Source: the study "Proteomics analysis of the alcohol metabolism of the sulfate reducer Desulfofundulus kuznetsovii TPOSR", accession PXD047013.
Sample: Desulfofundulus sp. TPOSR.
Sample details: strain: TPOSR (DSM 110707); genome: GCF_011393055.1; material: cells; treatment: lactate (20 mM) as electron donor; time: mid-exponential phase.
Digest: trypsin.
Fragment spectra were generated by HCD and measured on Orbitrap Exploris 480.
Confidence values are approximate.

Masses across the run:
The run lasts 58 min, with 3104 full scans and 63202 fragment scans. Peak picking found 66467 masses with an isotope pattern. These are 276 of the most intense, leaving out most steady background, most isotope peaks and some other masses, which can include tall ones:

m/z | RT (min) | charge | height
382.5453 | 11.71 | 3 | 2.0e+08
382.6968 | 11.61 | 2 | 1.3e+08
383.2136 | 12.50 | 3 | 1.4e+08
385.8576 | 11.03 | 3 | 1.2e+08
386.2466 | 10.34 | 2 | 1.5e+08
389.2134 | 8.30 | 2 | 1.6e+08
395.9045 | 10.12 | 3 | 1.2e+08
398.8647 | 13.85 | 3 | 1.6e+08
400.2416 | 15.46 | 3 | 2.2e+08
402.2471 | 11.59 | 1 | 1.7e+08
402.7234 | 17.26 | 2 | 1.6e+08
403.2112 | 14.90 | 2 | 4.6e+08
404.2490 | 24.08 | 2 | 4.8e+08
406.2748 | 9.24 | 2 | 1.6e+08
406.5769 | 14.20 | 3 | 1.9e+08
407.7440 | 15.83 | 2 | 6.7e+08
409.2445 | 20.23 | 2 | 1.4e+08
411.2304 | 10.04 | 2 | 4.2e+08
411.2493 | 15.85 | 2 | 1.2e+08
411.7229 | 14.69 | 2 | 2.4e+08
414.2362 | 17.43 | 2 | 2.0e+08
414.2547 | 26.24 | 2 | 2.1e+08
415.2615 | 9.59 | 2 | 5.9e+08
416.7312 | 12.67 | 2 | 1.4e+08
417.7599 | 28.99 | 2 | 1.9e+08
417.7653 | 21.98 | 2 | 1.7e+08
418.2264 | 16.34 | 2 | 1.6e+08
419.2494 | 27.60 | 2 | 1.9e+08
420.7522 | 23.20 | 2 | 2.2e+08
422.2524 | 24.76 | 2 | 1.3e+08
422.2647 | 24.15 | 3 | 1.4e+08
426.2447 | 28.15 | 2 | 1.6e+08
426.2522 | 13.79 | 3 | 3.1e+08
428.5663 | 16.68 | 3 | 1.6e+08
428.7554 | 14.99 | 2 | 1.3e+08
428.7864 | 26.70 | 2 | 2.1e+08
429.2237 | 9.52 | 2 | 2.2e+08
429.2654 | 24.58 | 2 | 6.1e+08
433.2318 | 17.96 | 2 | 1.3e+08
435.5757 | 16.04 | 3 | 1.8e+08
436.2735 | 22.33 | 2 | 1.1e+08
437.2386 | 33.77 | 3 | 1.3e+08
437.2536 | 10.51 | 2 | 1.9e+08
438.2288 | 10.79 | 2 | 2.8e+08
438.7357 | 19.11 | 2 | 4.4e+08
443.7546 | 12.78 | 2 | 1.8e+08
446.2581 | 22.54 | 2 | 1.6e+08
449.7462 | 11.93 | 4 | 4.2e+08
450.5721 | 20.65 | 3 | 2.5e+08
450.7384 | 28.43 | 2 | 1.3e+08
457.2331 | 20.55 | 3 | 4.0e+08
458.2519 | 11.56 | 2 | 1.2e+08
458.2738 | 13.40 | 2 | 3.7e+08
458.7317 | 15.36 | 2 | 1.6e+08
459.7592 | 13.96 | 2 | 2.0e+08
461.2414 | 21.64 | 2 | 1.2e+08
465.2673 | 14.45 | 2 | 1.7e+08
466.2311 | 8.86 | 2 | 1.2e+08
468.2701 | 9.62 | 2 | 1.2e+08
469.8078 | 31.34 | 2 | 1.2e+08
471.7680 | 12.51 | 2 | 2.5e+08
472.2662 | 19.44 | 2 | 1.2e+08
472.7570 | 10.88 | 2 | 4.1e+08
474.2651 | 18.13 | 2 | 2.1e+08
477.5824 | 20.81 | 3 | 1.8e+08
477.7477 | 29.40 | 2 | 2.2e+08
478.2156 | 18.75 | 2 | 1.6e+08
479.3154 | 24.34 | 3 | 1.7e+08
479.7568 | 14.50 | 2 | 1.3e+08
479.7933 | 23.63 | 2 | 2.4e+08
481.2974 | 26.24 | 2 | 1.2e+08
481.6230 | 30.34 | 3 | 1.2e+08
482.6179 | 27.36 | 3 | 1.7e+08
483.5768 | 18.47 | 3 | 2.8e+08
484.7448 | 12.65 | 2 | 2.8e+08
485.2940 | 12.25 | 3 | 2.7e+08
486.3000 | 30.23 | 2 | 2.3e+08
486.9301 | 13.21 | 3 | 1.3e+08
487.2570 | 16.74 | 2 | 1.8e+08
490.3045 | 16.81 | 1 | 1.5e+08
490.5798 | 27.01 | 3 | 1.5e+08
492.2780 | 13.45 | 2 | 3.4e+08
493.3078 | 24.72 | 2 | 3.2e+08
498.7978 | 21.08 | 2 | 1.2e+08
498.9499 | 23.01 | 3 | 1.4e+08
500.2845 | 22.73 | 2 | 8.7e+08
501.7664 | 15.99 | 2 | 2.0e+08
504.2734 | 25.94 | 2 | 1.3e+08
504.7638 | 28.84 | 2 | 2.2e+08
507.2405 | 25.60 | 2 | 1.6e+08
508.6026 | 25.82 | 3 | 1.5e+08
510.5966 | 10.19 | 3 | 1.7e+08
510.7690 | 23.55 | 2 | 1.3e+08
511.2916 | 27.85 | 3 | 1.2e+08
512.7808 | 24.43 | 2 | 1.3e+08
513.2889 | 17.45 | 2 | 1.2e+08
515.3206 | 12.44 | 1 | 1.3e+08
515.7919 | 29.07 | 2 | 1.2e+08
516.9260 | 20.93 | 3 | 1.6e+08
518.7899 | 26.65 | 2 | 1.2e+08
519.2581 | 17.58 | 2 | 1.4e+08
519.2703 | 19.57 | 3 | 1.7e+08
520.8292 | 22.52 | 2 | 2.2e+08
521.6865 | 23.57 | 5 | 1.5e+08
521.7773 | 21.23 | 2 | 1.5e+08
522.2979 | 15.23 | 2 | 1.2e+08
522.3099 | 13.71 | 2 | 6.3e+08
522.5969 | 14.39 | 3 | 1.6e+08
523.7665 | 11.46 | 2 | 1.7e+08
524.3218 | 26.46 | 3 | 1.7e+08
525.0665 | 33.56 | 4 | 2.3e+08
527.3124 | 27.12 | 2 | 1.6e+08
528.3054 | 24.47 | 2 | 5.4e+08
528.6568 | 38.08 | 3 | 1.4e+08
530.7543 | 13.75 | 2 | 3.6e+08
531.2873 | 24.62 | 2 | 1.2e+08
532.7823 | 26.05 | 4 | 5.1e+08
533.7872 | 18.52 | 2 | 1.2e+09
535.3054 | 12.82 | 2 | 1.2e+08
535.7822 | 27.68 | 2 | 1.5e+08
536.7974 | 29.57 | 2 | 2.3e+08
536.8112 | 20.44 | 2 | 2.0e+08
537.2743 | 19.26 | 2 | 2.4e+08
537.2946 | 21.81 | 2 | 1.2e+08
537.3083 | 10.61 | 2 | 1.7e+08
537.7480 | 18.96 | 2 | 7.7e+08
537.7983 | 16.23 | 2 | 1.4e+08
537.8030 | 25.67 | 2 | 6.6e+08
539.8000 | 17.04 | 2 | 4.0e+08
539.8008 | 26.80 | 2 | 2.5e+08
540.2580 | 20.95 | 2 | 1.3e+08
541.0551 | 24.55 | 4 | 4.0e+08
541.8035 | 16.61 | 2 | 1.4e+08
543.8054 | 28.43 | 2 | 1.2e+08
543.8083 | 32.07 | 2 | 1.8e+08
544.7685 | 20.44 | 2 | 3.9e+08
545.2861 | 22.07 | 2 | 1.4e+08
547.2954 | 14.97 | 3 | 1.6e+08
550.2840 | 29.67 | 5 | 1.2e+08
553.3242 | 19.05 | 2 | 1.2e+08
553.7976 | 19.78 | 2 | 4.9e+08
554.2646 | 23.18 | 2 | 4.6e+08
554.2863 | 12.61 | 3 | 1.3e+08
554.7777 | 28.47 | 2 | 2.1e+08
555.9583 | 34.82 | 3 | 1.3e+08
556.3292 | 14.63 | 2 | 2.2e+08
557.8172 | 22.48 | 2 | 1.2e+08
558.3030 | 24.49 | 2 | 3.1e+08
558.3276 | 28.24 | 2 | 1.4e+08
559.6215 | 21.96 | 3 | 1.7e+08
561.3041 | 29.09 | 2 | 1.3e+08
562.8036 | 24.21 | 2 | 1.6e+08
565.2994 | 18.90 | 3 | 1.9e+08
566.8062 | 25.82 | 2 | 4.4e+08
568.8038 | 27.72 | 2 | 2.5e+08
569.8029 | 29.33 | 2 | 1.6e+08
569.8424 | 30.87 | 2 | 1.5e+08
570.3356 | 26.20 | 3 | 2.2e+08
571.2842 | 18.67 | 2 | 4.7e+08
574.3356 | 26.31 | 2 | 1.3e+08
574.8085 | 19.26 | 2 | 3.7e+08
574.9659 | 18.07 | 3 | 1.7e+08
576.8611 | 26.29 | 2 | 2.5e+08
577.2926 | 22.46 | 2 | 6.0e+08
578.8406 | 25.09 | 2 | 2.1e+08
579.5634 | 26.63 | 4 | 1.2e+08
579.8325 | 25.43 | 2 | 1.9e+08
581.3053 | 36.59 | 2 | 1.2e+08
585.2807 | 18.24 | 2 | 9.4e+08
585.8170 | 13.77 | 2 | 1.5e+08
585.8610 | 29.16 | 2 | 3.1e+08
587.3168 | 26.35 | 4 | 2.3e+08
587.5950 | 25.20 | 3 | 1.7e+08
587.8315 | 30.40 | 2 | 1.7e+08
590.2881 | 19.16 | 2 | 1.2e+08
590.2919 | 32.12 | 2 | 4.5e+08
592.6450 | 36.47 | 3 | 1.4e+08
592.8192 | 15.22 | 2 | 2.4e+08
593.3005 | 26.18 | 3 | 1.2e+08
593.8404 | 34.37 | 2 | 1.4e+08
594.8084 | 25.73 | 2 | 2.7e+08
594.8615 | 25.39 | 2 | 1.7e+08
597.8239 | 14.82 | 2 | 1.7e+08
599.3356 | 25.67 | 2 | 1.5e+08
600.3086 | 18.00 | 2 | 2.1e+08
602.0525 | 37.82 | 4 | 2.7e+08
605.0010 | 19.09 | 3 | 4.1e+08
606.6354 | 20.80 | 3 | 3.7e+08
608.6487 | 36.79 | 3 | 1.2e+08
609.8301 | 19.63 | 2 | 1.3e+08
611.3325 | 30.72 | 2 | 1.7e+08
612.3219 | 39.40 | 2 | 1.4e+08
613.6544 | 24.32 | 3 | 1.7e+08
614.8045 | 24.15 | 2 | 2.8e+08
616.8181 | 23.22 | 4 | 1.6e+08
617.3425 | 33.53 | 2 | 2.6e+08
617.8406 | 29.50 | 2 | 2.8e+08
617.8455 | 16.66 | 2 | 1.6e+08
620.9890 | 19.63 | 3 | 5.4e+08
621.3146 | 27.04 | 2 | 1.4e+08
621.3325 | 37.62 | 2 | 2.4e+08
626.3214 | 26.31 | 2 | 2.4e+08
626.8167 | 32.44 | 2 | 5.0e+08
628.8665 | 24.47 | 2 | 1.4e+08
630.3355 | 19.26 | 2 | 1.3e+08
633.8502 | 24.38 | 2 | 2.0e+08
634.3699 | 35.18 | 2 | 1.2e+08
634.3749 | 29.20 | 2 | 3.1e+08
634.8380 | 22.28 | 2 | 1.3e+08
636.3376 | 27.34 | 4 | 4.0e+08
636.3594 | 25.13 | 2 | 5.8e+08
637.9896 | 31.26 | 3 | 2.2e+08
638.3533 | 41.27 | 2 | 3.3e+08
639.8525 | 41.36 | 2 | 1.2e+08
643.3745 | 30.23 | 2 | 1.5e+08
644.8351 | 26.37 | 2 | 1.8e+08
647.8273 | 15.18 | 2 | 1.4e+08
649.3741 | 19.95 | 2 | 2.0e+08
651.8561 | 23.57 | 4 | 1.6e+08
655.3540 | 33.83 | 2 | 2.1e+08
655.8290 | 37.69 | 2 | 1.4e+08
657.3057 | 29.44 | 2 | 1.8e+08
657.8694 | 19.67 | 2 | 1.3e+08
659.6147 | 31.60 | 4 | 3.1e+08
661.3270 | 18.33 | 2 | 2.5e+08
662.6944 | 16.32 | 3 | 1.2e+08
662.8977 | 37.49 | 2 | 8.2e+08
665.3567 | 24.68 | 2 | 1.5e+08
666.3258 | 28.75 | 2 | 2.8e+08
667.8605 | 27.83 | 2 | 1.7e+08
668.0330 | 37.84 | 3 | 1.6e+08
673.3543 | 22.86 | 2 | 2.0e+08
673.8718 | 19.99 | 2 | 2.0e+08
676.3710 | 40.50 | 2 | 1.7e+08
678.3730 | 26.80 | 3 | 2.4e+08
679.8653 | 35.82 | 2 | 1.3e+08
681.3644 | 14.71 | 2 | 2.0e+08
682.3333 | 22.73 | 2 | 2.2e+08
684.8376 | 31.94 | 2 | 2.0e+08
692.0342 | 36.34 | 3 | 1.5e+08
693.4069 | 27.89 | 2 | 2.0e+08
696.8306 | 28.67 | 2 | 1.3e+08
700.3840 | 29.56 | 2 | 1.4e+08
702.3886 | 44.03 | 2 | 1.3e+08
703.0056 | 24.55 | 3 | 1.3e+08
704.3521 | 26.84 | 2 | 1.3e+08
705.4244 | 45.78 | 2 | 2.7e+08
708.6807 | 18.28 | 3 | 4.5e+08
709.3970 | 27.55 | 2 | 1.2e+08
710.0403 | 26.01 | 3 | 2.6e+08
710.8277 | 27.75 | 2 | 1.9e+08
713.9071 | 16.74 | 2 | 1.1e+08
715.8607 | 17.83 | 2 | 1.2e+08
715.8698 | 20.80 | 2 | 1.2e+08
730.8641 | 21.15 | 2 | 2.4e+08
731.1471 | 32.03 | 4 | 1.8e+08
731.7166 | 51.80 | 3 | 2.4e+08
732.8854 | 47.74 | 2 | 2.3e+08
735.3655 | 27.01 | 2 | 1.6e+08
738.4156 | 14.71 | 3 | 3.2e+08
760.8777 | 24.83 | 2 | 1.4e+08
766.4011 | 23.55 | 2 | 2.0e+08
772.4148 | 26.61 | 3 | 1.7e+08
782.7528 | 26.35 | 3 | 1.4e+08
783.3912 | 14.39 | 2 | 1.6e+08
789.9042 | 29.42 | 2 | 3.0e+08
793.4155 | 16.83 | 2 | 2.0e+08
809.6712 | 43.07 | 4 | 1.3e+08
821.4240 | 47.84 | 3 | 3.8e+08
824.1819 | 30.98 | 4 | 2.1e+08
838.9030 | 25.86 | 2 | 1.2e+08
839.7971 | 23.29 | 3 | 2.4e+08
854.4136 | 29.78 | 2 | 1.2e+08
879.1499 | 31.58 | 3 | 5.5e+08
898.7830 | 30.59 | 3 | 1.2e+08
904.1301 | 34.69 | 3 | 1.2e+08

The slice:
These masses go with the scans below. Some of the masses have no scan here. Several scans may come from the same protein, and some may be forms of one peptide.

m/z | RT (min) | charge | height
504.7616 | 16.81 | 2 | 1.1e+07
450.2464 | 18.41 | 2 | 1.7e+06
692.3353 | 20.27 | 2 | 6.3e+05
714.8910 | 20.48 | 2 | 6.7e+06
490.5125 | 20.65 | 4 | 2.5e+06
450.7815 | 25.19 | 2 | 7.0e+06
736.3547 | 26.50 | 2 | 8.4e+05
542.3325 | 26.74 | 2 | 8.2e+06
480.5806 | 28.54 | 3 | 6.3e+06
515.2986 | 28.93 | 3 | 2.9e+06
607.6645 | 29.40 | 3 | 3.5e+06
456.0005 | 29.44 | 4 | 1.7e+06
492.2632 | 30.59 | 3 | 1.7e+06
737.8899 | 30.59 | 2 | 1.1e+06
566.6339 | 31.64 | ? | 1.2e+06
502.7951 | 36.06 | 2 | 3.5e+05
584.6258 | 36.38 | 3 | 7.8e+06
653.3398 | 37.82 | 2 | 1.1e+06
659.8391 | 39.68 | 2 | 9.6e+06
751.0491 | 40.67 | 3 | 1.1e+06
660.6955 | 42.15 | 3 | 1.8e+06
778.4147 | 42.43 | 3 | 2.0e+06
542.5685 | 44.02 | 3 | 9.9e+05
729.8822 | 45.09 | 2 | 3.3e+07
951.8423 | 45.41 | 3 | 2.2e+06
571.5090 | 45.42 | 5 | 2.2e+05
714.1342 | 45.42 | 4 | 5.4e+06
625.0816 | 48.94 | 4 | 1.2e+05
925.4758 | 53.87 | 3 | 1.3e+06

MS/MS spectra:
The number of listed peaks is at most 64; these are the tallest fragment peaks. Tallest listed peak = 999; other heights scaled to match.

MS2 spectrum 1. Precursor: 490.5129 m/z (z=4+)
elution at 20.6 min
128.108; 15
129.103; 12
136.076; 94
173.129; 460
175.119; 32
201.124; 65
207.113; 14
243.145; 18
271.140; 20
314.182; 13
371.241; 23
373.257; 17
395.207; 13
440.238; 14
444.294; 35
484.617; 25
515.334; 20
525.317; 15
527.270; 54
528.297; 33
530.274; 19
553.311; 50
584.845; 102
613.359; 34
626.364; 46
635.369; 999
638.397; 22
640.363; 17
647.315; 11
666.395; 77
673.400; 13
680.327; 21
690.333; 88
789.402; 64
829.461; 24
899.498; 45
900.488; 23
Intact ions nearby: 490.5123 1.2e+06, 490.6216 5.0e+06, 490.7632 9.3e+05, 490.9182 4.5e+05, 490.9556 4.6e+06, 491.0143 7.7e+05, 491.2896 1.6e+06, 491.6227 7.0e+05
Assigned peaks: y1 at 175.119, y4 at 440.238, y5 at 527.270, y6 at 690.333, y7 at 789.402, y7^2 at 395.207, y11^2 at 530.274, y13^2 at 647.315, b5 at 553.311, b6 at 666.395, b7 at 829.461, b8 at 900.488, a5 at 525.317, a6 at 638.397, internal-GGGV at 271.140, immonium Y at 136.076
Assignment: AERPVIYAGGGVVYSGAHR
P(correct): 99%
Probable co-eluting peptide: SITLRPEGTAAVVR (3+, m/z 490.62): b2 at 201.124, y3 at 373.257, y4 at 444.294, y5 at 515.334, y7 at 673.400, y9 at 899.498

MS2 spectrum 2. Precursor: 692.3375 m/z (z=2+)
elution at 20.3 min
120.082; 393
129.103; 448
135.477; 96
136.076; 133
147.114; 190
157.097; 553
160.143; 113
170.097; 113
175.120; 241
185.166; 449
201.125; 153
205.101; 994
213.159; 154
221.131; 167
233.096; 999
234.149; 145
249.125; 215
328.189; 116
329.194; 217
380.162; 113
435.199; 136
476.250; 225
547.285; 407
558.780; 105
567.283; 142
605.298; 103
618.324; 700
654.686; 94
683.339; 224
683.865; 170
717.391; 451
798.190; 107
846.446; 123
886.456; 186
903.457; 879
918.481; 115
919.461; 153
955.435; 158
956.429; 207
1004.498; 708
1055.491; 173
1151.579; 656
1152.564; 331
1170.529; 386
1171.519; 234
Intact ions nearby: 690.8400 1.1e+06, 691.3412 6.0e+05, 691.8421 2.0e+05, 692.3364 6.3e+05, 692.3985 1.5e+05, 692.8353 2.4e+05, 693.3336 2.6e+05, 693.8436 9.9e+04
Assigned peaks: y1 at 147.114, y2 at 234.149, y4 at 476.250, y5 at 547.285, y6 at 618.324, y7 at 717.391, y8 at 846.446, y9 at 903.457, y10 at 1004.498, y11 at 1151.579, b2 at 233.096, b3 at 380.162, y1-H2O at 129.103, y11-H2O^2 at 567.283, a2 at 205.101, precursor-H2O^2 at 683.339, internal-FT-CO at 221.131, internal-FT at 249.125, immonium F at 120.082
Assignment: TMFTGEVAANQSK
P(correct): 99%

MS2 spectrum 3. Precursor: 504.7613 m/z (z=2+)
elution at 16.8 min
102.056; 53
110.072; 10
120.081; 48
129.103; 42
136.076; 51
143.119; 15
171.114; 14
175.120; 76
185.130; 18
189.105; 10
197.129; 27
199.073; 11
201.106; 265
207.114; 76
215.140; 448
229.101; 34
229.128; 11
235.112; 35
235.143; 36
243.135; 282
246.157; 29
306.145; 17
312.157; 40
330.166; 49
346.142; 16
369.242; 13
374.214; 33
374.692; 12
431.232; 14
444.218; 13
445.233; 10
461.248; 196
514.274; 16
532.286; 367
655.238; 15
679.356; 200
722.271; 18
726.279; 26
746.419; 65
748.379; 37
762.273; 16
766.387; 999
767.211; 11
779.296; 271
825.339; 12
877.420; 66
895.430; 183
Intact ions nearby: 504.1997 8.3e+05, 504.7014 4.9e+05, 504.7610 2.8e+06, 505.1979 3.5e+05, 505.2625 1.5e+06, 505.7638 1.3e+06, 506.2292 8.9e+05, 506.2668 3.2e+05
Assigned peaks: y1 at 175.120, y2 at 246.157, y3 at 374.214, y4 at 461.248, y5 at 532.286, y6 at 679.356, y7 at 766.387, y8 at 895.430, b2 at 243.135, b3 at 330.166, y2-NH3 at 229.128, y4-NH3 at 444.218, y5-H2O at 514.274, y7-H2O at 748.379, y7-H2O^2 at 374.692, y8-H2O at 877.420, b3-H2O at 312.157, a2 at 215.140, internal-SFA at 306.145, immonium E at 102.056, immonium F at 120.081
Assignment: LESFASQAR
P(correct): 99%

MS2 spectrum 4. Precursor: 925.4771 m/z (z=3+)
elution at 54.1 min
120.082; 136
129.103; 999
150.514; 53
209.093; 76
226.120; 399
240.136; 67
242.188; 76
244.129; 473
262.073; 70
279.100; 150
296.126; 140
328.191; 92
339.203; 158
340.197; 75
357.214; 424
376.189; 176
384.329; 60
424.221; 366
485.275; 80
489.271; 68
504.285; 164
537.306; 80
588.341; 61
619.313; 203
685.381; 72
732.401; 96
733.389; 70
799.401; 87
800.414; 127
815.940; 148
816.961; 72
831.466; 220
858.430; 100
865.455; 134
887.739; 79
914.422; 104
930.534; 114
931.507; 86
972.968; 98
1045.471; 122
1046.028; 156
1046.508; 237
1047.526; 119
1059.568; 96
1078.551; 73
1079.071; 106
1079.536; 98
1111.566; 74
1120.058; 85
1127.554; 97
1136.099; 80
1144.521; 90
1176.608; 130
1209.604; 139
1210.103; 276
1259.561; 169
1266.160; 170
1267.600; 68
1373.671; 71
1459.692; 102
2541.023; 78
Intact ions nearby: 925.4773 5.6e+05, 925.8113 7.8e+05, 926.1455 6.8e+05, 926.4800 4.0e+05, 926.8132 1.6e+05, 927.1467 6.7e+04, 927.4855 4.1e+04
Assigned peaks: y2 at 296.126, y3 at 424.221, y4 at 537.306, y6 at 799.401, y7 at 914.422, y8 at 1045.471, y9 at 1144.521, y10 at 1259.561, y12 at 1459.692, y14^2 at 858.430, y18^2 at 1078.551, y20^2 at 1209.604, y21^2 at 1266.160, b2 at 244.129, b3 at 357.214, b4 at 504.285, b5 at 619.313, b6 at 732.401, b7 at 831.466, b8 at 930.534, b9 at 1059.568, b14^2 at 815.940, b18^2 at 1046.028, y2-NH3 at 279.100, y19-NH3^2 at 1127.554, b2-H2O at 226.120, b3-H2O at 339.203, internal-KI at 242.188, internal-DLV at 328.191, internal-IFD at 376.189, internal-VEKQ at 485.275, internal-IFDL at 489.271, immonium F at 120.082, y20^2 isotope at 1210.103
Assignment: DKIFDLVVEKQSIDVMDDFLKNY
P(correct): 99%

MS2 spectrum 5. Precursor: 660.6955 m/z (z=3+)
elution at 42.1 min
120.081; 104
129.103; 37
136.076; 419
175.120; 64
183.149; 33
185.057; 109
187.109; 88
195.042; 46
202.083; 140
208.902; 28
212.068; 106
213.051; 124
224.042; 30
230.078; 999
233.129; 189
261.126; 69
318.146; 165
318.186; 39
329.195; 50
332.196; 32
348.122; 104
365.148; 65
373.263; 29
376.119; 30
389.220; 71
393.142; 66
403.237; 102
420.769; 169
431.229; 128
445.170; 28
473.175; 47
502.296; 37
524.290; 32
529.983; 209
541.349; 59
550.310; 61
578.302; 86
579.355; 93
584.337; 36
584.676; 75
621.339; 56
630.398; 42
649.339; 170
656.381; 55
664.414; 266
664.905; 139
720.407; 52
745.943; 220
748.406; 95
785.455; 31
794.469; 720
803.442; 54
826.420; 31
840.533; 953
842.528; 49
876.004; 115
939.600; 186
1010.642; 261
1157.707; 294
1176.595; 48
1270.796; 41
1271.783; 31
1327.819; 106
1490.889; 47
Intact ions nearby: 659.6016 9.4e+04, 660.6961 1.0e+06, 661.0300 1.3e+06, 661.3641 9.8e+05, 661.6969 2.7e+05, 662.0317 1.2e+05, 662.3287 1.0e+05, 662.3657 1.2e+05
Assigned peaks: y1 at 175.120, y4 at 502.296, y5 at 630.398, y7 at 840.533, y7^2 at 420.769, y8 at 939.600, y9 at 1010.642, y10 at 1157.707, y10^2 at 579.355, y11 at 1270.796, y12 at 1327.819, y12^2 at 664.414, y13 at 1490.889, y13^2 at 745.943, y14^2 at 794.469, y14^3 at 529.983, y15^2 at 876.004, y15^3 at 584.337, b2 at 230.078, b3 at 393.142, y14-H2O^2 at 785.455, b2-H2O at 212.068, b2-NH3 at 213.051, b3-NH3 at 376.119, b4-NH3 at 473.175, a2 at 202.083, a3 at 365.148, internal-YP-CO at 233.129, internal-YP at 261.126, internal-PYG at 318.146, internal-LFA at 332.196, internal-GLFA at 389.220, internal-PYGL at 431.229, internal-PYGLF at 578.302, internal-PYGLFA at 649.339, immonium F at 120.081, immonium Y at 136.076, y15^3 isotope at 584.676
Assignment: DNYPYGLFAVPLKEVVR
P(correct): 99%

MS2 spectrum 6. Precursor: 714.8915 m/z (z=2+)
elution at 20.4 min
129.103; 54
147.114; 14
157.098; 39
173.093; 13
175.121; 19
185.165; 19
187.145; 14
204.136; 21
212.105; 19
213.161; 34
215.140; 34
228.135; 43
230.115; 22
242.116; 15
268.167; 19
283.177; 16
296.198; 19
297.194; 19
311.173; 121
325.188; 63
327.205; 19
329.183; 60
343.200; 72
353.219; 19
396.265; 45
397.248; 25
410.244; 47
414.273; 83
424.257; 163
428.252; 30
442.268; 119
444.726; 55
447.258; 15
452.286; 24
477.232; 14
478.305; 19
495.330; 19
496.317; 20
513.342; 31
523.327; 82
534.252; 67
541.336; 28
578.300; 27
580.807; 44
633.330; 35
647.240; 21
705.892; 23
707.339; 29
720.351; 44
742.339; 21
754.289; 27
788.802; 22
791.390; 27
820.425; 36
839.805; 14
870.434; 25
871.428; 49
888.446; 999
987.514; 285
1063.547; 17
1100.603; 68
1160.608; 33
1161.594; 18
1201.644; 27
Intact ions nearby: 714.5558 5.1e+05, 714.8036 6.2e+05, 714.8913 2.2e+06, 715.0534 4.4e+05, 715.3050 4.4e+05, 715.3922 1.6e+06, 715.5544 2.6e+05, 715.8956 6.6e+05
Assigned peaks: y1 at 147.114, y4 at 477.232, y5 at 534.252, y7 at 720.351, y8 at 791.390, y9 at 888.446, y9^2 at 444.726, y10 at 987.514, y11 at 1100.603, y12 at 1201.644, b2 at 157.098, b3 at 228.135, b4 at 329.183, b5 at 442.268, b6 at 541.336, y9-H2O at 870.434, b4-H2O at 311.173, b5-H2O at 424.257, b6-H2O at 523.327, a2 at 129.103, a5 at 414.273, a6 at 513.342, precursor-H2O^2 at 705.892, internal-AT at 173.093, internal-IV-CO at 185.165, internal-TI-CO at 187.145, internal-GAT-H2O at 212.105, internal-IV at 213.161, internal-TI at 215.140, internal-GAT at 230.115, internal-VPA at 268.167, internal-GATI at 343.200
Assignment: VGATIVPASVGNSEK
P(correct): 99%

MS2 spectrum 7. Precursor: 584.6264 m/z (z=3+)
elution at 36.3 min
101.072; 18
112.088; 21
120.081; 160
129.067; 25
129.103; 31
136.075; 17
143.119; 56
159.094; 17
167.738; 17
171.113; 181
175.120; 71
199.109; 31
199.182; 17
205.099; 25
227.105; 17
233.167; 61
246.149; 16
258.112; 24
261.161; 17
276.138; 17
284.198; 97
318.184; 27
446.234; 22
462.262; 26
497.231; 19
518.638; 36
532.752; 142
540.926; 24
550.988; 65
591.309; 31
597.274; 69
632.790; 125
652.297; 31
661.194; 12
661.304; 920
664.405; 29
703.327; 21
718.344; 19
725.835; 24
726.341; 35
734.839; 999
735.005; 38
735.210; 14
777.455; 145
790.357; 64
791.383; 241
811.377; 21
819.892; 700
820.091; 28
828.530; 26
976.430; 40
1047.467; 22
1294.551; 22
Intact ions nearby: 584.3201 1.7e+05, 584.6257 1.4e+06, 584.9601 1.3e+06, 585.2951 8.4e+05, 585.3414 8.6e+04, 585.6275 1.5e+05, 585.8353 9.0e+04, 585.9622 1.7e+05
Assigned peaks: y1 at 175.120, y3 at 462.262, y4 at 591.309, y7^2 at 497.231, y8^2 at 532.752, y9^2 at 597.274, y10^2 at 632.790, y11^2 at 661.304, y12^2 at 734.839, y13^2 at 791.383, y14^2 at 819.892, b2 at 171.113, b3 at 284.198, y5-NH3 at 703.327, y6-NH3 at 790.357, y7-NH3 at 976.430, y8-NH3 at 1047.467, y11-H2O^2 at 652.297, y12-H2O^2 at 725.835, y14-NH3^2 at 811.377, a2 at 143.119, internal-GA-CO at 101.072, internal-GA at 129.067, internal-FG at 205.099, internal-LF-CO at 233.167, internal-LF at 261.161, internal-FGA at 276.138, internal-GLF at 318.184, immonium R-NH3 at 112.088, immonium F at 120.081, immonium W at 159.094, y12-H2O^2 isotope at 726.341
Assignment: LGLFGAEAWSEEMRR
P(correct): 99%

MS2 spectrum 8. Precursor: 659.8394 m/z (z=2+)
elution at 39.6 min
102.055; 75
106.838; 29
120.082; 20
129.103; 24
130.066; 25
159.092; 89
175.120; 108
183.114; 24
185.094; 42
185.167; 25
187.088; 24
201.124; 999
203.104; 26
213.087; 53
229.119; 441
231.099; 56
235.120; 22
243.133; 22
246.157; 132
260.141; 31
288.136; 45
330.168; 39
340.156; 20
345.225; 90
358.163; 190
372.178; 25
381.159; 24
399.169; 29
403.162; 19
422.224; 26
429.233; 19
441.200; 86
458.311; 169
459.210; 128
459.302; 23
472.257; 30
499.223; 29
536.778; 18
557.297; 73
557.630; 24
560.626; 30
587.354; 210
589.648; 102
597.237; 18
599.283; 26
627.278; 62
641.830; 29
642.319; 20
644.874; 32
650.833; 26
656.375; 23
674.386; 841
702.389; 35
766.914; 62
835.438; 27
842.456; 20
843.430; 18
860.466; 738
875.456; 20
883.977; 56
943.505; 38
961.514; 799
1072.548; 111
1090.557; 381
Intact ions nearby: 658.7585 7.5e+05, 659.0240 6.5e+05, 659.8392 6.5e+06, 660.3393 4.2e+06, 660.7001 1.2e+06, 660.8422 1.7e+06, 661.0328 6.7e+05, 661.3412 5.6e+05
Assigned peaks: y1 at 175.120, y2 at 246.157, y3 at 345.225, y4 at 458.311, y5 at 587.354, y6 at 674.386, y7 at 860.466, y8 at 961.514, y9 at 1090.557, b2 at 229.119, b3 at 358.163, b4 at 459.210, y6-H2O at 656.375, y7-H2O at 842.456, y7-NH3^2 at 422.224, y8-H2O at 943.505, y8-H2O^2 at 472.257, y9-H2O at 1072.548, y9-H2O^2 at 536.778, b3-H2O at 340.156, b4-H2O at 441.200, b5-H2O at 627.278, a2 at 201.124, a3 at 330.168, precursor-H2O^2 at 650.833, internal-ET-CO at 203.104, internal-ET-H2O at 213.087, internal-ET at 231.099, internal-LE at 243.133, internal-TW-CO at 260.141, internal-TW at 288.136, internal-WSE at 403.162, internal-SELV at 429.233, immonium E at 102.055, immonium W at 159.092
Assignment: DLETWSELVAR
P(correct): 99%

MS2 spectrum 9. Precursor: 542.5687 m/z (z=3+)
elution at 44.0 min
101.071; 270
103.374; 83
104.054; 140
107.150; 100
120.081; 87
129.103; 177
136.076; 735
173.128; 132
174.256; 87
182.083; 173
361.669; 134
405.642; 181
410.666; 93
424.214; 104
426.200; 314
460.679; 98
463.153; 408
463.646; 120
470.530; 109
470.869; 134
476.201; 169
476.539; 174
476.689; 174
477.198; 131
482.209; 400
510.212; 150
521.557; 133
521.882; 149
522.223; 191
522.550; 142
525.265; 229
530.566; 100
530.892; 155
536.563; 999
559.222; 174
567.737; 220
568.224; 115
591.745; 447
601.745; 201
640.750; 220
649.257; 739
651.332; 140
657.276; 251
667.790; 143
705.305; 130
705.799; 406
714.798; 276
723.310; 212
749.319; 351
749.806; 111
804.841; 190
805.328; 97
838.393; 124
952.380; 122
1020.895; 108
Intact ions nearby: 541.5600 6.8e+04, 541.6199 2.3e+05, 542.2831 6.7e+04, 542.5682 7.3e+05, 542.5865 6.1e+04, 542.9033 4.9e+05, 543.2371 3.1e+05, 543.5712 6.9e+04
Assigned peaks: y1 at 182.083, y3 at 424.214, y7 at 952.380, y7^2 at 476.689, y9^2 at 591.745, y10^2 at 649.257, y11^2 at 705.799, y11^3 at 470.869, y12^2 at 749.319, y10-NH3^2 at 640.750, b4-H2O at 426.200, b5-H2O at 525.265, b11-NH3^2 at 657.276, a1 at 101.071, precursor-H2O^3 at 536.563, immonium M at 104.054, immonium F at 120.081, immonium Y at 136.076
Assignment: QSIDVMDDFLKNY with a calcium ion in place of two protons (+37.947 Da); the site is not settled
P(correct): 90%

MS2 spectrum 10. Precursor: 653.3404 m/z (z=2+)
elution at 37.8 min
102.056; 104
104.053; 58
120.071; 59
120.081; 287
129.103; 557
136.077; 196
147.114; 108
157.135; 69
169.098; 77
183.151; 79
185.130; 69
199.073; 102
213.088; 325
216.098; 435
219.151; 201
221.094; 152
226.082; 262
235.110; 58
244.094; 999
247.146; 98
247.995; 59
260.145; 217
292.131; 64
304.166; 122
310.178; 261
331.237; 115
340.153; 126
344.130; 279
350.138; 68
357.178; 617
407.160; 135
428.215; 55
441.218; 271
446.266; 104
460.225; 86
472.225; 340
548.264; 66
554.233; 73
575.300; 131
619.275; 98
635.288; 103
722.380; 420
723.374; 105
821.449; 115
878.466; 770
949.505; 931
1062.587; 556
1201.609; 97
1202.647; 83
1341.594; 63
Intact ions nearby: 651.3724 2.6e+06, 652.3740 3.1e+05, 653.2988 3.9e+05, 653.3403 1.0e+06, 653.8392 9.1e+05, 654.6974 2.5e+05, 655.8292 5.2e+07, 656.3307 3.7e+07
Assigned peaks: y1 at 147.114, y3 at 331.237, y4 at 446.266, y5 at 575.300, y6 at 722.380, y7 at 821.449, y8 at 878.466, y9 at 949.505, y10 at 1062.587, b2 at 244.094, b3 at 357.178, b4 at 428.215, y1-H2O at 129.103, b2-H2O at 226.082, b3-NH3 at 340.153, a2 at 216.098, internal-LA-CO at 157.135, internal-LA at 185.130, internal-VF-CO at 219.151, internal-VF at 247.146, internal-GVF at 304.166, immonium E at 102.056, immonium F at 120.081
Assignment: NELAGVFEDALK
P(correct): 99%

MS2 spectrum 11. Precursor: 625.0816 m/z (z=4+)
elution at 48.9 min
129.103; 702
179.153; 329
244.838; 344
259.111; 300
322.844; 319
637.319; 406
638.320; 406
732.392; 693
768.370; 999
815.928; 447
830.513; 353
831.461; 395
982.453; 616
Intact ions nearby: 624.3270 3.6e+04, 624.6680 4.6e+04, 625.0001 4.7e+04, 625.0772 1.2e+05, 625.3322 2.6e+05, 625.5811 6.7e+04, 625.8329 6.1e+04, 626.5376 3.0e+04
Relative to scan 4, this peptide measures about 277.11 Da lighter. Recurring here: that scan's b6 and b7. Moved by the same mass: that scan's y7 to 637.319 (y5 here), y10 to 982.453 (y8 here).
Assigned peaks: y5 at 637.319, y8 at 982.453, b6 at 732.392, b7 at 831.461, y1-H2O at 129.103
Assignment: DKIFDLVVEKQSIDVMDDFLK
P(correct): 90%

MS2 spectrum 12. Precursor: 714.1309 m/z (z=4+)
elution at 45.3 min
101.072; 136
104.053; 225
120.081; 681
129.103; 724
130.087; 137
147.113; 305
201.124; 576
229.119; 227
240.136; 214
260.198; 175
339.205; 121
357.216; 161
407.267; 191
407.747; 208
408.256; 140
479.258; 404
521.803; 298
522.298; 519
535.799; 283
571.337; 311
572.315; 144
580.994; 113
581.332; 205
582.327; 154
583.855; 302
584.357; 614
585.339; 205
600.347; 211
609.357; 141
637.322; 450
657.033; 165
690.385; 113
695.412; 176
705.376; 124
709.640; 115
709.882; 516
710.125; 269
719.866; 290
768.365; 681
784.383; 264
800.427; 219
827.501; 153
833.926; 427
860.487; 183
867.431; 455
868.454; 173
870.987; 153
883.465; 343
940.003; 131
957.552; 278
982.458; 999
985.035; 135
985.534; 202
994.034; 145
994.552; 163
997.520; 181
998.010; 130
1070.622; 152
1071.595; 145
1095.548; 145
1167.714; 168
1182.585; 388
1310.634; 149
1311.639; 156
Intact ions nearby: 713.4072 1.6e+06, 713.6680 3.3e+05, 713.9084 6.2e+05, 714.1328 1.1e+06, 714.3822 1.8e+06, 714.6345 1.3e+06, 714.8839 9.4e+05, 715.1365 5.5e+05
Assigned peaks: y1 at 147.113, y2 at 260.198, y3 at 407.267, y4 at 522.298, y5 at 637.322, y6 at 768.365, y7 at 867.431, y8 at 982.458, y9 at 1095.548, y10 at 1182.585, y11 at 1310.634, y12^2 at 719.866, y13^2 at 784.383, y14^2 at 833.926, y15^2 at 883.465, y16^2 at 940.003, y17^2 at 997.520, b2 at 229.119, b3 at 357.216, b5 at 600.347, b7 at 860.487, b17^2 at 994.034, y1-H2O at 129.103, y1-NH3 at 130.087, b3-H2O at 339.205, b5-H2O at 582.327, b6-H2O at 695.412, b8-H2O^2 at 479.258, b9-H2O^2 at 535.799, b10-H2O^2 at 585.339, b15-H2O^2 at 870.987, b17-H2O^2 at 985.035, b17-NH3^2 at 985.534, a2 at 201.124, precursor-H2O^4 at 709.640, precursor-NH3^4 at 709.882, immonium Q at 101.072, immonium M at 104.053, immonium F at 120.081, y11 isotope at 1311.639
Assignment: EVKDKIFDLVVEKQSIDVMDDFLK
P(correct): 99%

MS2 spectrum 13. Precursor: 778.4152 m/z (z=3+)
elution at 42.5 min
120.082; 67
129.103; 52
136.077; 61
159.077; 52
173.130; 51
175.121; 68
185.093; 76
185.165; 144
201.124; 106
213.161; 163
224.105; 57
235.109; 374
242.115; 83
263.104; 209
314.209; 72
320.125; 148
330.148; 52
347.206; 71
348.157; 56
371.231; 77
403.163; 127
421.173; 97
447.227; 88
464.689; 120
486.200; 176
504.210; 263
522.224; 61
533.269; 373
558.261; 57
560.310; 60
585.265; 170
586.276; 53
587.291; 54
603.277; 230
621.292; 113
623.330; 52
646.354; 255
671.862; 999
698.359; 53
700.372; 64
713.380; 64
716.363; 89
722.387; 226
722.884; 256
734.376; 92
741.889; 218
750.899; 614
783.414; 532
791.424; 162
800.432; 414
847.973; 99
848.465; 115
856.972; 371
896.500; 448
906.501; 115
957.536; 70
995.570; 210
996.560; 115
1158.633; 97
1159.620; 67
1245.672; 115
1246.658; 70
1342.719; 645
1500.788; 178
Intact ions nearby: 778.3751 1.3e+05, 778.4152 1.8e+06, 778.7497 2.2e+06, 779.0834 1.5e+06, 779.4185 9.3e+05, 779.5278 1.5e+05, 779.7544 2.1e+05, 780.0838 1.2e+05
Assigned peaks: y1 at 175.121, y3 at 347.206, y5 at 533.269, y6 at 646.354, y7 at 783.414, y8 at 896.500, y9 at 995.570, y10 at 1158.633, y11 at 1245.672, y11^2 at 623.330, y12 at 1342.719, y12^2 at 671.862, y13^2 at 722.387, y14 at 1500.788, y14^2 at 750.899, y15^2 at 800.432, y16^2 at 856.972, y17^2 at 906.501, b2 at 263.104, b3 at 320.125, b4 at 421.173, b5 at 522.224, b6 at 621.292, b7 at 734.376, y13-H2O^2 at 713.380, y14-H2O^2 at 741.889, y15-H2O^2 at 791.424, y16-H2O^2 at 847.973, y16-NH3^2 at 848.465, b4-H2O at 403.163, b5-H2O at 504.210, b6-H2O at 603.277, b7-H2O at 716.363, a2 at 235.109, internal-GT at 159.077, internal-TV-CO at 173.130, internal-PS at 185.093, internal-VL-CO at 185.165, internal-TV at 201.124, internal-VL at 213.161, internal-TVL at 314.209, internal-PSY-H2O at 330.148, internal-PSY at 348.157, internal-LVGT at 371.231, internal-PSYV at 447.227, internal-PSYVL at 560.310, immonium F at 120.082, immonium Y at 136.077, y13^2 isotope at 722.884
Assignment: DFGTTVLVGTPSYVLHLGETAR
P(correct): 99%

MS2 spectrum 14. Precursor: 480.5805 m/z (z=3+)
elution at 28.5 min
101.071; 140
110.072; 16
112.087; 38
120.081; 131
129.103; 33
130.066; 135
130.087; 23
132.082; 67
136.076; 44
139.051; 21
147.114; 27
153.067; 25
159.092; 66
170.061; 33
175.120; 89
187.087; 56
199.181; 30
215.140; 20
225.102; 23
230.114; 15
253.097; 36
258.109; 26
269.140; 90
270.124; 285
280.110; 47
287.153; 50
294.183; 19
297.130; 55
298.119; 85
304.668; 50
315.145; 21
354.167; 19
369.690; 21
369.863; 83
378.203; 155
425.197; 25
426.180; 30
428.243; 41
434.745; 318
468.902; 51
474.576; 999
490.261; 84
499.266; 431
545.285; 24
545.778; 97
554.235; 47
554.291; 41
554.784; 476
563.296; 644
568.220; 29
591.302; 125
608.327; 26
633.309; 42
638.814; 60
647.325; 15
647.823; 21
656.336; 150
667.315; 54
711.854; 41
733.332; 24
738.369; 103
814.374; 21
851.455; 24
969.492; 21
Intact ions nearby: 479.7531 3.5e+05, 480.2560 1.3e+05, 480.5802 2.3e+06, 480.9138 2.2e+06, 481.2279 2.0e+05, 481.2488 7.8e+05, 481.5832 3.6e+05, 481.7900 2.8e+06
Assigned peaks: y1 at 175.120, y4 at 608.327, y4^2 at 304.668, y5^2 at 378.203, y6^2 at 434.745, y7^2 at 499.266, y8^2 at 563.296, y9^2 at 656.336, b2 at 315.145, b9^2 at 633.309, y3-NH3 at 428.243, y4-NH3 at 591.302, y5-NH3 at 738.369, y5-NH3^2 at 369.690, y6-NH3 at 851.455, y7-H2O^2 at 490.261, y8-H2O^2 at 554.291, y8-NH3^2 at 554.784, y9-H2O^2 at 647.325, y9-NH3^2 at 647.823, b2-NH3 at 298.119, b3-H2O at 425.197, b3-NH3 at 426.180, b4-H2O at 554.235, a1 at 101.071, a2 at 287.153, precursor-H2O^3 at 474.576, internal-QE-CO at 230.114, internal-QE at 258.109, immonium R-NH3 at 112.087, immonium F at 120.081, immonium Y at 136.076, immonium W at 159.092
Assignment: QWQELFYNRR
P(correct): 99%

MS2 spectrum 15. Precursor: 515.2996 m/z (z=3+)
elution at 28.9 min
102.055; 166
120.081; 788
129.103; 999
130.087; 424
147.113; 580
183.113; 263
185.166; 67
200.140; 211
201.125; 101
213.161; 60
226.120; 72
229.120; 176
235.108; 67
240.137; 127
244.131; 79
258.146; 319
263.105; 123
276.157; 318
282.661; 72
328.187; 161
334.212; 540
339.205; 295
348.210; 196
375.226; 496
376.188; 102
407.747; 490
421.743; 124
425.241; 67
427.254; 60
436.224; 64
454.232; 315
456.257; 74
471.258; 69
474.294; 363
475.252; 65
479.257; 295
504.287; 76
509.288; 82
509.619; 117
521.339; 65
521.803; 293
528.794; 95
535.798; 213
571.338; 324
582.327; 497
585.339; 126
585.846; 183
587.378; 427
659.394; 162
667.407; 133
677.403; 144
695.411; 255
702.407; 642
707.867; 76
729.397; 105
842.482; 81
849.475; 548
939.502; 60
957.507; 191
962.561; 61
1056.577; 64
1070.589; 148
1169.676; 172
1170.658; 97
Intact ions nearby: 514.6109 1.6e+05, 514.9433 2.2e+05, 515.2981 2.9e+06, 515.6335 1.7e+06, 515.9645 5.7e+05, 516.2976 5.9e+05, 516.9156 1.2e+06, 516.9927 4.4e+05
Assigned peaks: y1 at 147.113, y2 at 276.157, y3 at 375.226, y4 at 474.294, y5 at 587.378, y6 at 702.407, y7 at 849.475, y7^2 at 425.241, y8 at 962.561, b3 at 339.205, b4 at 454.232, b5 at 582.327, b6 at 695.411, b6^2 at 348.210, b7 at 842.482, b7^2 at 421.743, b8 at 957.507, b8^2 at 479.257, b9 at 1070.589, b9^2 at 535.798, b10^2 at 585.339, y1-H2O at 129.103, y1-NH3 at 130.087, y2-H2O at 258.146, b4-H2O at 436.224, b5-H2O^2 at 282.661, b6-H2O at 677.403, b8-H2O at 939.502, a2 at 183.113, precursor-NH3^3 at 509.619, internal-LV-CO at 185.166, internal-DL-CO at 201.125, internal-LV at 213.161, internal-DL at 229.120, internal-FD-CO at 235.108, internal-KD at 244.131, internal-FD at 263.105, internal-DLV at 328.187, internal-IFD at 376.188, internal-DLVV at 427.254, internal-DKIF at 504.287, immonium E at 102.055, immonium F at 120.081
Assignment: [Glu->pyro-Glu]-EVKDKIFDLVVEK
P(correct): 55%

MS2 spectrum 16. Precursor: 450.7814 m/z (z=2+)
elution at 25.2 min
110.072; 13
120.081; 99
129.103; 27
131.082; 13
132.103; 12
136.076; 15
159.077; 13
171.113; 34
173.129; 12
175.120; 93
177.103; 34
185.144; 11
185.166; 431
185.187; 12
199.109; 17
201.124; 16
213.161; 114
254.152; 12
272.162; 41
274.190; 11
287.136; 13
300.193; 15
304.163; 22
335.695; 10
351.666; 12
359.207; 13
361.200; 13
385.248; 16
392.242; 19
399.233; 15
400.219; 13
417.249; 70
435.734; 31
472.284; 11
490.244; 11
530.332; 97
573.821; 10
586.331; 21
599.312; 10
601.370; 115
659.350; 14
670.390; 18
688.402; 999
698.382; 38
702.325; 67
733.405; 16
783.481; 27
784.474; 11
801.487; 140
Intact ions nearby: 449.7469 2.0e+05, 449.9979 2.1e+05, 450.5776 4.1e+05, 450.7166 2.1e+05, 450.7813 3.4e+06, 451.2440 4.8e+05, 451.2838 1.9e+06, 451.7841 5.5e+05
Assigned peaks: y1 at 175.120, y2 at 304.163, y3 at 417.249, y4 at 530.332, y5 at 601.370, y6 at 688.402, y7 at 801.487, b2 at 213.161, b3 at 300.193, y2-NH3 at 287.136, y3-H2O at 399.233, y3-NH3 at 400.219, y6-H2O at 670.390, y7-H2O at 783.481, y7-H2O^2 at 392.242, a2 at 185.166, internal-SA-CO at 131.082, internal-SA at 159.077, internal-LS-CO at 173.129, internal-LS at 201.124, internal-LSA-H2O at 254.152, internal-LSA at 272.162, internal-LSAL at 385.248
Assignment: VLSALIER
P(correct): 99%

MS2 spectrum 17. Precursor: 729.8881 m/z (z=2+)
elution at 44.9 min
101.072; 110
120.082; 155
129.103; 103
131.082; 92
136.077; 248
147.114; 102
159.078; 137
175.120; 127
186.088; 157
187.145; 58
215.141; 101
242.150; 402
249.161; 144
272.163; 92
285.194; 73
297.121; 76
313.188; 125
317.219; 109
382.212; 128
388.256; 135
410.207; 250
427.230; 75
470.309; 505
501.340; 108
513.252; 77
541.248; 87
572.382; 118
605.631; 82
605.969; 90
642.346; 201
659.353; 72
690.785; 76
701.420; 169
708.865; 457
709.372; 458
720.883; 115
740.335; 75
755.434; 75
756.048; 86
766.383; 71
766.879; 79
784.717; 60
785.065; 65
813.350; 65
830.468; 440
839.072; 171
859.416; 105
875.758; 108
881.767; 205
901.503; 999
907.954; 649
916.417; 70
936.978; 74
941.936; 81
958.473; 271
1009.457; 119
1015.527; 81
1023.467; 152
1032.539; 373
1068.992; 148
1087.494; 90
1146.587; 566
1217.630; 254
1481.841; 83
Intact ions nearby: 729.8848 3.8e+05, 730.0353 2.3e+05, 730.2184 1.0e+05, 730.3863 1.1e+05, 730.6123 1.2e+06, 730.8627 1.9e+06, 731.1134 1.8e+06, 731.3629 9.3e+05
Assigned peaks: y1 at 147.114, y3 at 317.219, y4 at 388.256, y5 at 501.340, y6 at 572.382, y7 at 701.420, y8 at 830.468, y9 at 901.503, y10 at 1032.539, y11 at 1146.587, y12 at 1217.630, b3 at 242.150, b4 at 313.188, b5 at 427.230, y1-H2O at 129.103, y10-NH3 at 1015.527, b5-NH3 at 410.207, b6-NH3 at 541.248, b8-H2O at 740.335, a2 at 101.072, a4 at 285.194, precursor-H2O^2 at 720.883, internal-AN at 186.088
Assignment: AGLANMAEEALAGLK
P(correct): 99%

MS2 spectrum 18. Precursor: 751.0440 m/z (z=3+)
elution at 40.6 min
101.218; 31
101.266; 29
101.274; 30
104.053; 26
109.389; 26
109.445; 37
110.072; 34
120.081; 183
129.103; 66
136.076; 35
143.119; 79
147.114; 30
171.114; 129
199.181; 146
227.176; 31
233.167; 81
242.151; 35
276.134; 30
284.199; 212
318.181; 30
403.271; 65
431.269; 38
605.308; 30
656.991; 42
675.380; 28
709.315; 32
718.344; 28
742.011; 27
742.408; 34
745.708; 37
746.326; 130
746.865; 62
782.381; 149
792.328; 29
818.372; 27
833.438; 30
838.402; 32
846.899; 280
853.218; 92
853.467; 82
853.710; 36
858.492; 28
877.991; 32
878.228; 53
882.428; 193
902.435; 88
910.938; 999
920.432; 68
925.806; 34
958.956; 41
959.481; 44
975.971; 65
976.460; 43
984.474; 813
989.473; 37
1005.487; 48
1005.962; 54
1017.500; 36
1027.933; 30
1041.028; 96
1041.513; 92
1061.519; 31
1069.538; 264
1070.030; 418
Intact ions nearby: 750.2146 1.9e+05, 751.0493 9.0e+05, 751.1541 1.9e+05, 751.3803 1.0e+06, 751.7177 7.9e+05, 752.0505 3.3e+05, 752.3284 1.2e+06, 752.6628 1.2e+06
Relative to scan 7, this peptide measures about 499.25 Da heavier. Shared peaks include scan 7's b2 and b3. Moved by the same mass, divided by the ion's charge: scan 7's y7^2 to 746.865 (y11^2 here), y8^2 to 782.381 (y12^2 here), y10^2 to 882.428 (y14^2 here), y11^2 to 910.938 (y15^2 here), y12^2 to 984.474 (y16^2 here).
Assigned peaks: y1 at 147.114, y11^2 at 746.865, y12^2 at 782.381, y14^2 at 882.428, y15^2 at 910.938, y16^2 at 984.474, b2 at 171.114, b3 at 284.199, b4 at 431.269, y1-H2O at 129.103, y13-NH3^2 at 838.402, y15-NH3^2 at 902.435, a2 at 143.119, a4 at 403.271, internal-FGA at 276.134, internal-GLF at 318.181, immonium M at 104.053, immonium F at 120.081
Assignment: LGLFGAEAWSEEMRRELEK
P(correct): 90%

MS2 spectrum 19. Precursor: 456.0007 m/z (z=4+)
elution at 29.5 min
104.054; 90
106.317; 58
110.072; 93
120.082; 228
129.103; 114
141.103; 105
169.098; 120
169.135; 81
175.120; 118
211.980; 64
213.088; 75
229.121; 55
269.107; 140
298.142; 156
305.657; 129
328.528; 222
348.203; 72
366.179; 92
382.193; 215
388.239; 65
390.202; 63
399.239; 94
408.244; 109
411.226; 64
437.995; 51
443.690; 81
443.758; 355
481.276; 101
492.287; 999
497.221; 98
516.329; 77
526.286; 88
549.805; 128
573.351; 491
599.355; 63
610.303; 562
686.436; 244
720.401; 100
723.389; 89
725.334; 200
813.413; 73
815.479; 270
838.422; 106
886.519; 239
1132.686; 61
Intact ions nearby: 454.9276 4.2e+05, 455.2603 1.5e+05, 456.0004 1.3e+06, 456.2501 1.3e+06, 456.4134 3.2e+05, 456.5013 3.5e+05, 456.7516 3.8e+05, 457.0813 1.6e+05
Assigned peaks: y1 at 175.120, y4 at 516.329, y5 at 573.351, y6 at 686.436, y7 at 815.479, y7^2 at 408.244, y8 at 886.519, y8^2 at 443.758, y9^2 at 492.287, y9^3 at 328.528, y10^2 at 549.805, y13^2 at 720.401, y14^3 at 526.286, b3 at 382.193, b5 at 610.303, b5^2 at 305.657, b6 at 723.389, b7 at 838.422, y7-H2O^2 at 399.239, internal-PA-CO at 141.103, internal-PA at 169.098, internal-DP at 213.088, internal-ID at 229.121, internal-MH at 269.107, internal-PAE at 298.142, internal-HID at 366.179, internal-PAEI at 411.226, internal-MHID at 497.221, immonium M at 104.054, immonium H at 110.072
Assignment: IMHIDIDPAEIGKNVR
P(correct): 99%

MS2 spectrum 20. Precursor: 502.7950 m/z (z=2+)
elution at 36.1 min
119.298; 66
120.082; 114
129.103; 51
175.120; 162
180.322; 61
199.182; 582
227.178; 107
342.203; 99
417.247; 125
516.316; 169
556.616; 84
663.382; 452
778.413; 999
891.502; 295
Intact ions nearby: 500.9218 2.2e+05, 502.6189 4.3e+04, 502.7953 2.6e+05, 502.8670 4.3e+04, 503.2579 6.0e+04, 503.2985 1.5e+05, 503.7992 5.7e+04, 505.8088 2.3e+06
Assigned peaks: y1 at 175.120, y3 at 417.247, y4 at 516.316, y5 at 663.382, y6 at 778.413, y7 at 891.502, b2 at 227.178, b3 at 342.203, a2 at 199.182, immonium F at 120.082
Assignment: LIDFVIER
P(correct): 70%
Lower-ranked matches: LLDFVLER, probability 30%
The I/L forms fit the peaks equally well.

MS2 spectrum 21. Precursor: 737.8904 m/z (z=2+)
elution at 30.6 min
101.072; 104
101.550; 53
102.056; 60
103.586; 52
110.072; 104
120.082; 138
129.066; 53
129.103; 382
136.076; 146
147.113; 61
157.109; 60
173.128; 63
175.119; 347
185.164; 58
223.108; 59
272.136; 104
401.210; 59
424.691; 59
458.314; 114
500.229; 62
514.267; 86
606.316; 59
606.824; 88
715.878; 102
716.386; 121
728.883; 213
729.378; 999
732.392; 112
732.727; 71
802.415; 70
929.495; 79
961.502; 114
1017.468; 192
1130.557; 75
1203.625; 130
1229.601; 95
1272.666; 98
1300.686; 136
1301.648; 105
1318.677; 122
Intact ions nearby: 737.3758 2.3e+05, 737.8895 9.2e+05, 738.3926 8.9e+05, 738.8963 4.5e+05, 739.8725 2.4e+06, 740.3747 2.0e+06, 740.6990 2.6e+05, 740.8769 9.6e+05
Compared with scan 8, the neutral mass is about 156.10 Da heavier. The peaks in common include scan 8's y1, y4 and y8. Shifted by that mass: scan 8's b3 to 514.267 (b4 here).
Assigned peaks: y1 at 175.119, y4 at 458.314, y8 at 961.502, y10 at 1203.625, y11 at 1318.677, b2 at 272.136, b4 at 514.267, b8 at 1017.468, b9 at 1130.557, b10 at 1229.601, y1-H2O at 157.109, y11-NH3 at 1301.648, b8-H2O^2 at 500.229, b10-H2O^2 at 606.316, precursor-H2O^2 at 728.883, precursor-NH3^2 at 729.378, immonium E at 102.056
Assignment: RDLETWSELVAR
P(correct): 99%

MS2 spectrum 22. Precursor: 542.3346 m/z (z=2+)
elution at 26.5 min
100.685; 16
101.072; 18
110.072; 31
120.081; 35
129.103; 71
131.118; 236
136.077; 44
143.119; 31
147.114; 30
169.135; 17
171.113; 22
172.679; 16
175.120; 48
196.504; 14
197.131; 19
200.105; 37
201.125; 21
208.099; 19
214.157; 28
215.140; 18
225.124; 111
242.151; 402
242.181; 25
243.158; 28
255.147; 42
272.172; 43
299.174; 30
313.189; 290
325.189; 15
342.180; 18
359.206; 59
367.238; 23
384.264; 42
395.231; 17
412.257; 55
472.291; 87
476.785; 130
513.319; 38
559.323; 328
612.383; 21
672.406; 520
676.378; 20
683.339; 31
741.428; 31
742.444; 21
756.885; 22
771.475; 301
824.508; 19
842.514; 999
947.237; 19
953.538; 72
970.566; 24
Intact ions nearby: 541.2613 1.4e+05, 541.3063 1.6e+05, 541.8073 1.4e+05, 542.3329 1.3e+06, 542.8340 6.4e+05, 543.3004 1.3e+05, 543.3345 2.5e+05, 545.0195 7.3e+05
Assigned peaks: y1 at 175.120, y2 at 272.172, y3 at 359.206, y4 at 472.291, y5 at 559.323, y6 at 672.406, y7 at 771.475, y8 at 842.514, y9 at 970.566, b2 at 242.151, b3 at 313.189, b4 at 412.257, y2-NH3 at 255.147, y3-NH3 at 342.180, y8-H2O at 824.508, y9-NH3 at 953.538, y9-H2O^2 at 476.785, b2-NH3 at 225.124, b4-NH3 at 395.231, a2 at 214.157, a4 at 384.264, internal-AV-CO at 143.119, internal-AV at 171.113, internal-QA at 200.105, internal-LS at 201.125, internal-QAV at 299.174, immonium Q at 101.072
Assignment: LQAVLSISPR
P(correct): 99%

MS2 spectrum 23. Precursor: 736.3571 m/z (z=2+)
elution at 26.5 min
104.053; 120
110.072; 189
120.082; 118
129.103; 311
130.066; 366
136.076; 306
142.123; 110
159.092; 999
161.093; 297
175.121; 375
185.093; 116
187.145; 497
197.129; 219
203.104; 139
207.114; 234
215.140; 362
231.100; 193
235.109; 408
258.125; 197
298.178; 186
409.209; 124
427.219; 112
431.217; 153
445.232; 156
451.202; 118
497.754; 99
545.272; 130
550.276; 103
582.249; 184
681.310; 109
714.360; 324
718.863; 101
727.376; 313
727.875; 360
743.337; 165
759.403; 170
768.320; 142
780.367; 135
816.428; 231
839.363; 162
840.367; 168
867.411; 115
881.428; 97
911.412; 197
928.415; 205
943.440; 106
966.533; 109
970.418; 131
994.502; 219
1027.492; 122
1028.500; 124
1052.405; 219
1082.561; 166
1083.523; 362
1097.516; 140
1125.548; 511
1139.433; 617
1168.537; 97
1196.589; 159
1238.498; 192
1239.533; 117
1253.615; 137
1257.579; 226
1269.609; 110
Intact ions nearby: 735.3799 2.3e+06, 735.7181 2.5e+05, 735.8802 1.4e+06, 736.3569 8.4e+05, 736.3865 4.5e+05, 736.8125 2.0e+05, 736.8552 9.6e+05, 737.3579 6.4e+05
Assigned peaks: y2 at 161.093, y6 at 743.337, y8 at 928.415, y9 at 1027.492, y11 at 1257.579, b2 at 215.140, b4 at 445.232, b9 at 994.502, b9^2 at 497.754, b10 at 1125.548, b2-H2O at 197.129, b3-H2O at 298.178, b4-H2O at 427.219, a2 at 187.145, internal-TTEV at 431.217, immonium M at 104.053, immonium H at 110.072, immonium W at 159.092, y9 isotope at 1028.500
Assignment: ITTEVGQHQMWAA
P(correct): 99%

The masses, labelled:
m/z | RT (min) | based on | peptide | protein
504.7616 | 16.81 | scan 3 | LESFASQAR | Acetolactate synthase (A0A1M6E5E3)
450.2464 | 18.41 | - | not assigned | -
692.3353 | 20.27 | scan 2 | TMFTGEVAANQSK | Cytoskeleton protein RodZ-like C-terminal domain-containing protein (A0A1M6B7U5)
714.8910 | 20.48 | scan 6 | VGATIVPASVGNSEK | Phenylacetate-coenzyme A ligase (A0A1M6KAR2)
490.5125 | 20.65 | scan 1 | AERPVIYAGGGVVYSGAHR | Acetolactate synthase (A0A1M6E5E3)
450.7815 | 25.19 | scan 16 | VLSALIER | Acetolactate synthase (A0A1M6E5E3)
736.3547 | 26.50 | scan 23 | ITTEVGQHQMWAA | Acetolactate synthase (A0A1M6E5E3)
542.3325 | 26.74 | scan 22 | LQAVLSISPR | Phenylacetate-coenzyme A ligase (A0A1M6KAR2)
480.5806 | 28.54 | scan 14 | QWQELFYNRR | Acetolactate synthase (A0A1M6E5E3)
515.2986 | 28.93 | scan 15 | [Glu->pyro-Glu]-EVKDKIFDLVVEK (uncertain) | Uncharacterized protein (A0A1M6L4V5), if the peptide is right
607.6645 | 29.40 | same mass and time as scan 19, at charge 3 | IMHIDIDPAEIGKNVR | Acetolactate synthase (A0A1M6E5E3)
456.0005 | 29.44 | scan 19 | IMHIDIDPAEIGKNVR | Acetolactate synthase (A0A1M6E5E3)
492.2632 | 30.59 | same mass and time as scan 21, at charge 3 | RDLETWSELVAR | Phenylacetate-coenzyme A ligase (A0A1M6KAR2)
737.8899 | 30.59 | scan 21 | RDLETWSELVAR | Phenylacetate-coenzyme A ligase (A0A1M6KAR2)
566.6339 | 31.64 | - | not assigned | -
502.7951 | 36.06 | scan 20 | LIDFVIER (I or L uncertain) | Acetolactate synthase (A0A1M6E5E3)
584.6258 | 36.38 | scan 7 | LGLFGAEAWSEEMRR | Phenylacetate-coenzyme A ligase (A0A1M6KAR2)
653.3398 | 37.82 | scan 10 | NELAGVFEDALK | UPF0235 protein SAMN02745219_00670 (A0A1M6CG85)
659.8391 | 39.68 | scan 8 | DLETWSELVAR | Phenylacetate-coenzyme A ligase (A0A1M6KAR2)
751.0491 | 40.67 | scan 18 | LGLFGAEAWSEEMRRELEK | Phenylacetate-coenzyme A ligase (A0A1M6KAR2)
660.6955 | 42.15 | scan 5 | DNYPYGLFAVPLKEVVR | Phenylacetate-coenzyme A ligase (A0A1M6KAR2)
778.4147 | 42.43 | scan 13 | DFGTTVLVGTPSYVLHLGETAR | Phenylacetate-coenzyme A ligase (A0A1M6KAR2)
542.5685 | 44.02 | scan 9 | QSIDVMDDFLKNY + a calcium ion in place of two protons (+37.947 Da) (site open) | Uncharacterized protein (A0A1M6L4V5)
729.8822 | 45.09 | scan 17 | AGLANMAEEALAGLK | Uncharacterized protein (A0A1M6L4V5)
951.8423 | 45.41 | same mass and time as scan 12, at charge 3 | EVKDKIFDLVVEKQSIDVMDDFLK | Uncharacterized protein (A0A1M6L4V5)
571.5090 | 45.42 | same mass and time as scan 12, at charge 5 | EVKDKIFDLVVEKQSIDVMDDFLK | Uncharacterized protein (A0A1M6L4V5)
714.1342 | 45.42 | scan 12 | EVKDKIFDLVVEKQSIDVMDDFLK | Uncharacterized protein (A0A1M6L4V5)
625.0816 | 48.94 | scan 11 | DKIFDLVVEKQSIDVMDDFLK | Uncharacterized protein (A0A1M6L4V5)
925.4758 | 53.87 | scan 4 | DKIFDLVVEKQSIDVMDDFLKNY | Uncharacterized protein (A0A1M6L4V5)

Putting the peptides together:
- Scans 1, 3, 14, 16, 19, 20 and 23: 7 peptides of Acetolactate synthase (SAMN02745219_01104, A0A1M6E5E3, Desulfofundulus thermosubterraneus). These scans cover residues 202-220, 287-311, 323-330, 379-391, 471-480 and 526-533 of its 552 residues.
- Scans 4, 9, 11, 12 and 17: 5 peptides of Uncharacterized protein (SAMN02745219_03056, A0A1M6L4V5, Desulfofundulus thermosubterraneus). These scans cover residues 20-34 and 71-96 of its 96 residues. Scan 15 may belong here too.
- Scans 5, 6, 7, 8, 13, 18, 21 and 22: 8 peptides of Phenylacetate-coenzyme A ligase (SAMN02745219_02829, A0A1M6KAR2, Desulfofundulus thermosubterraneus). These scans cover residues 70-86, 105-116, 151-165, 172-193, 206-224 and 398-407 of its 434 residues.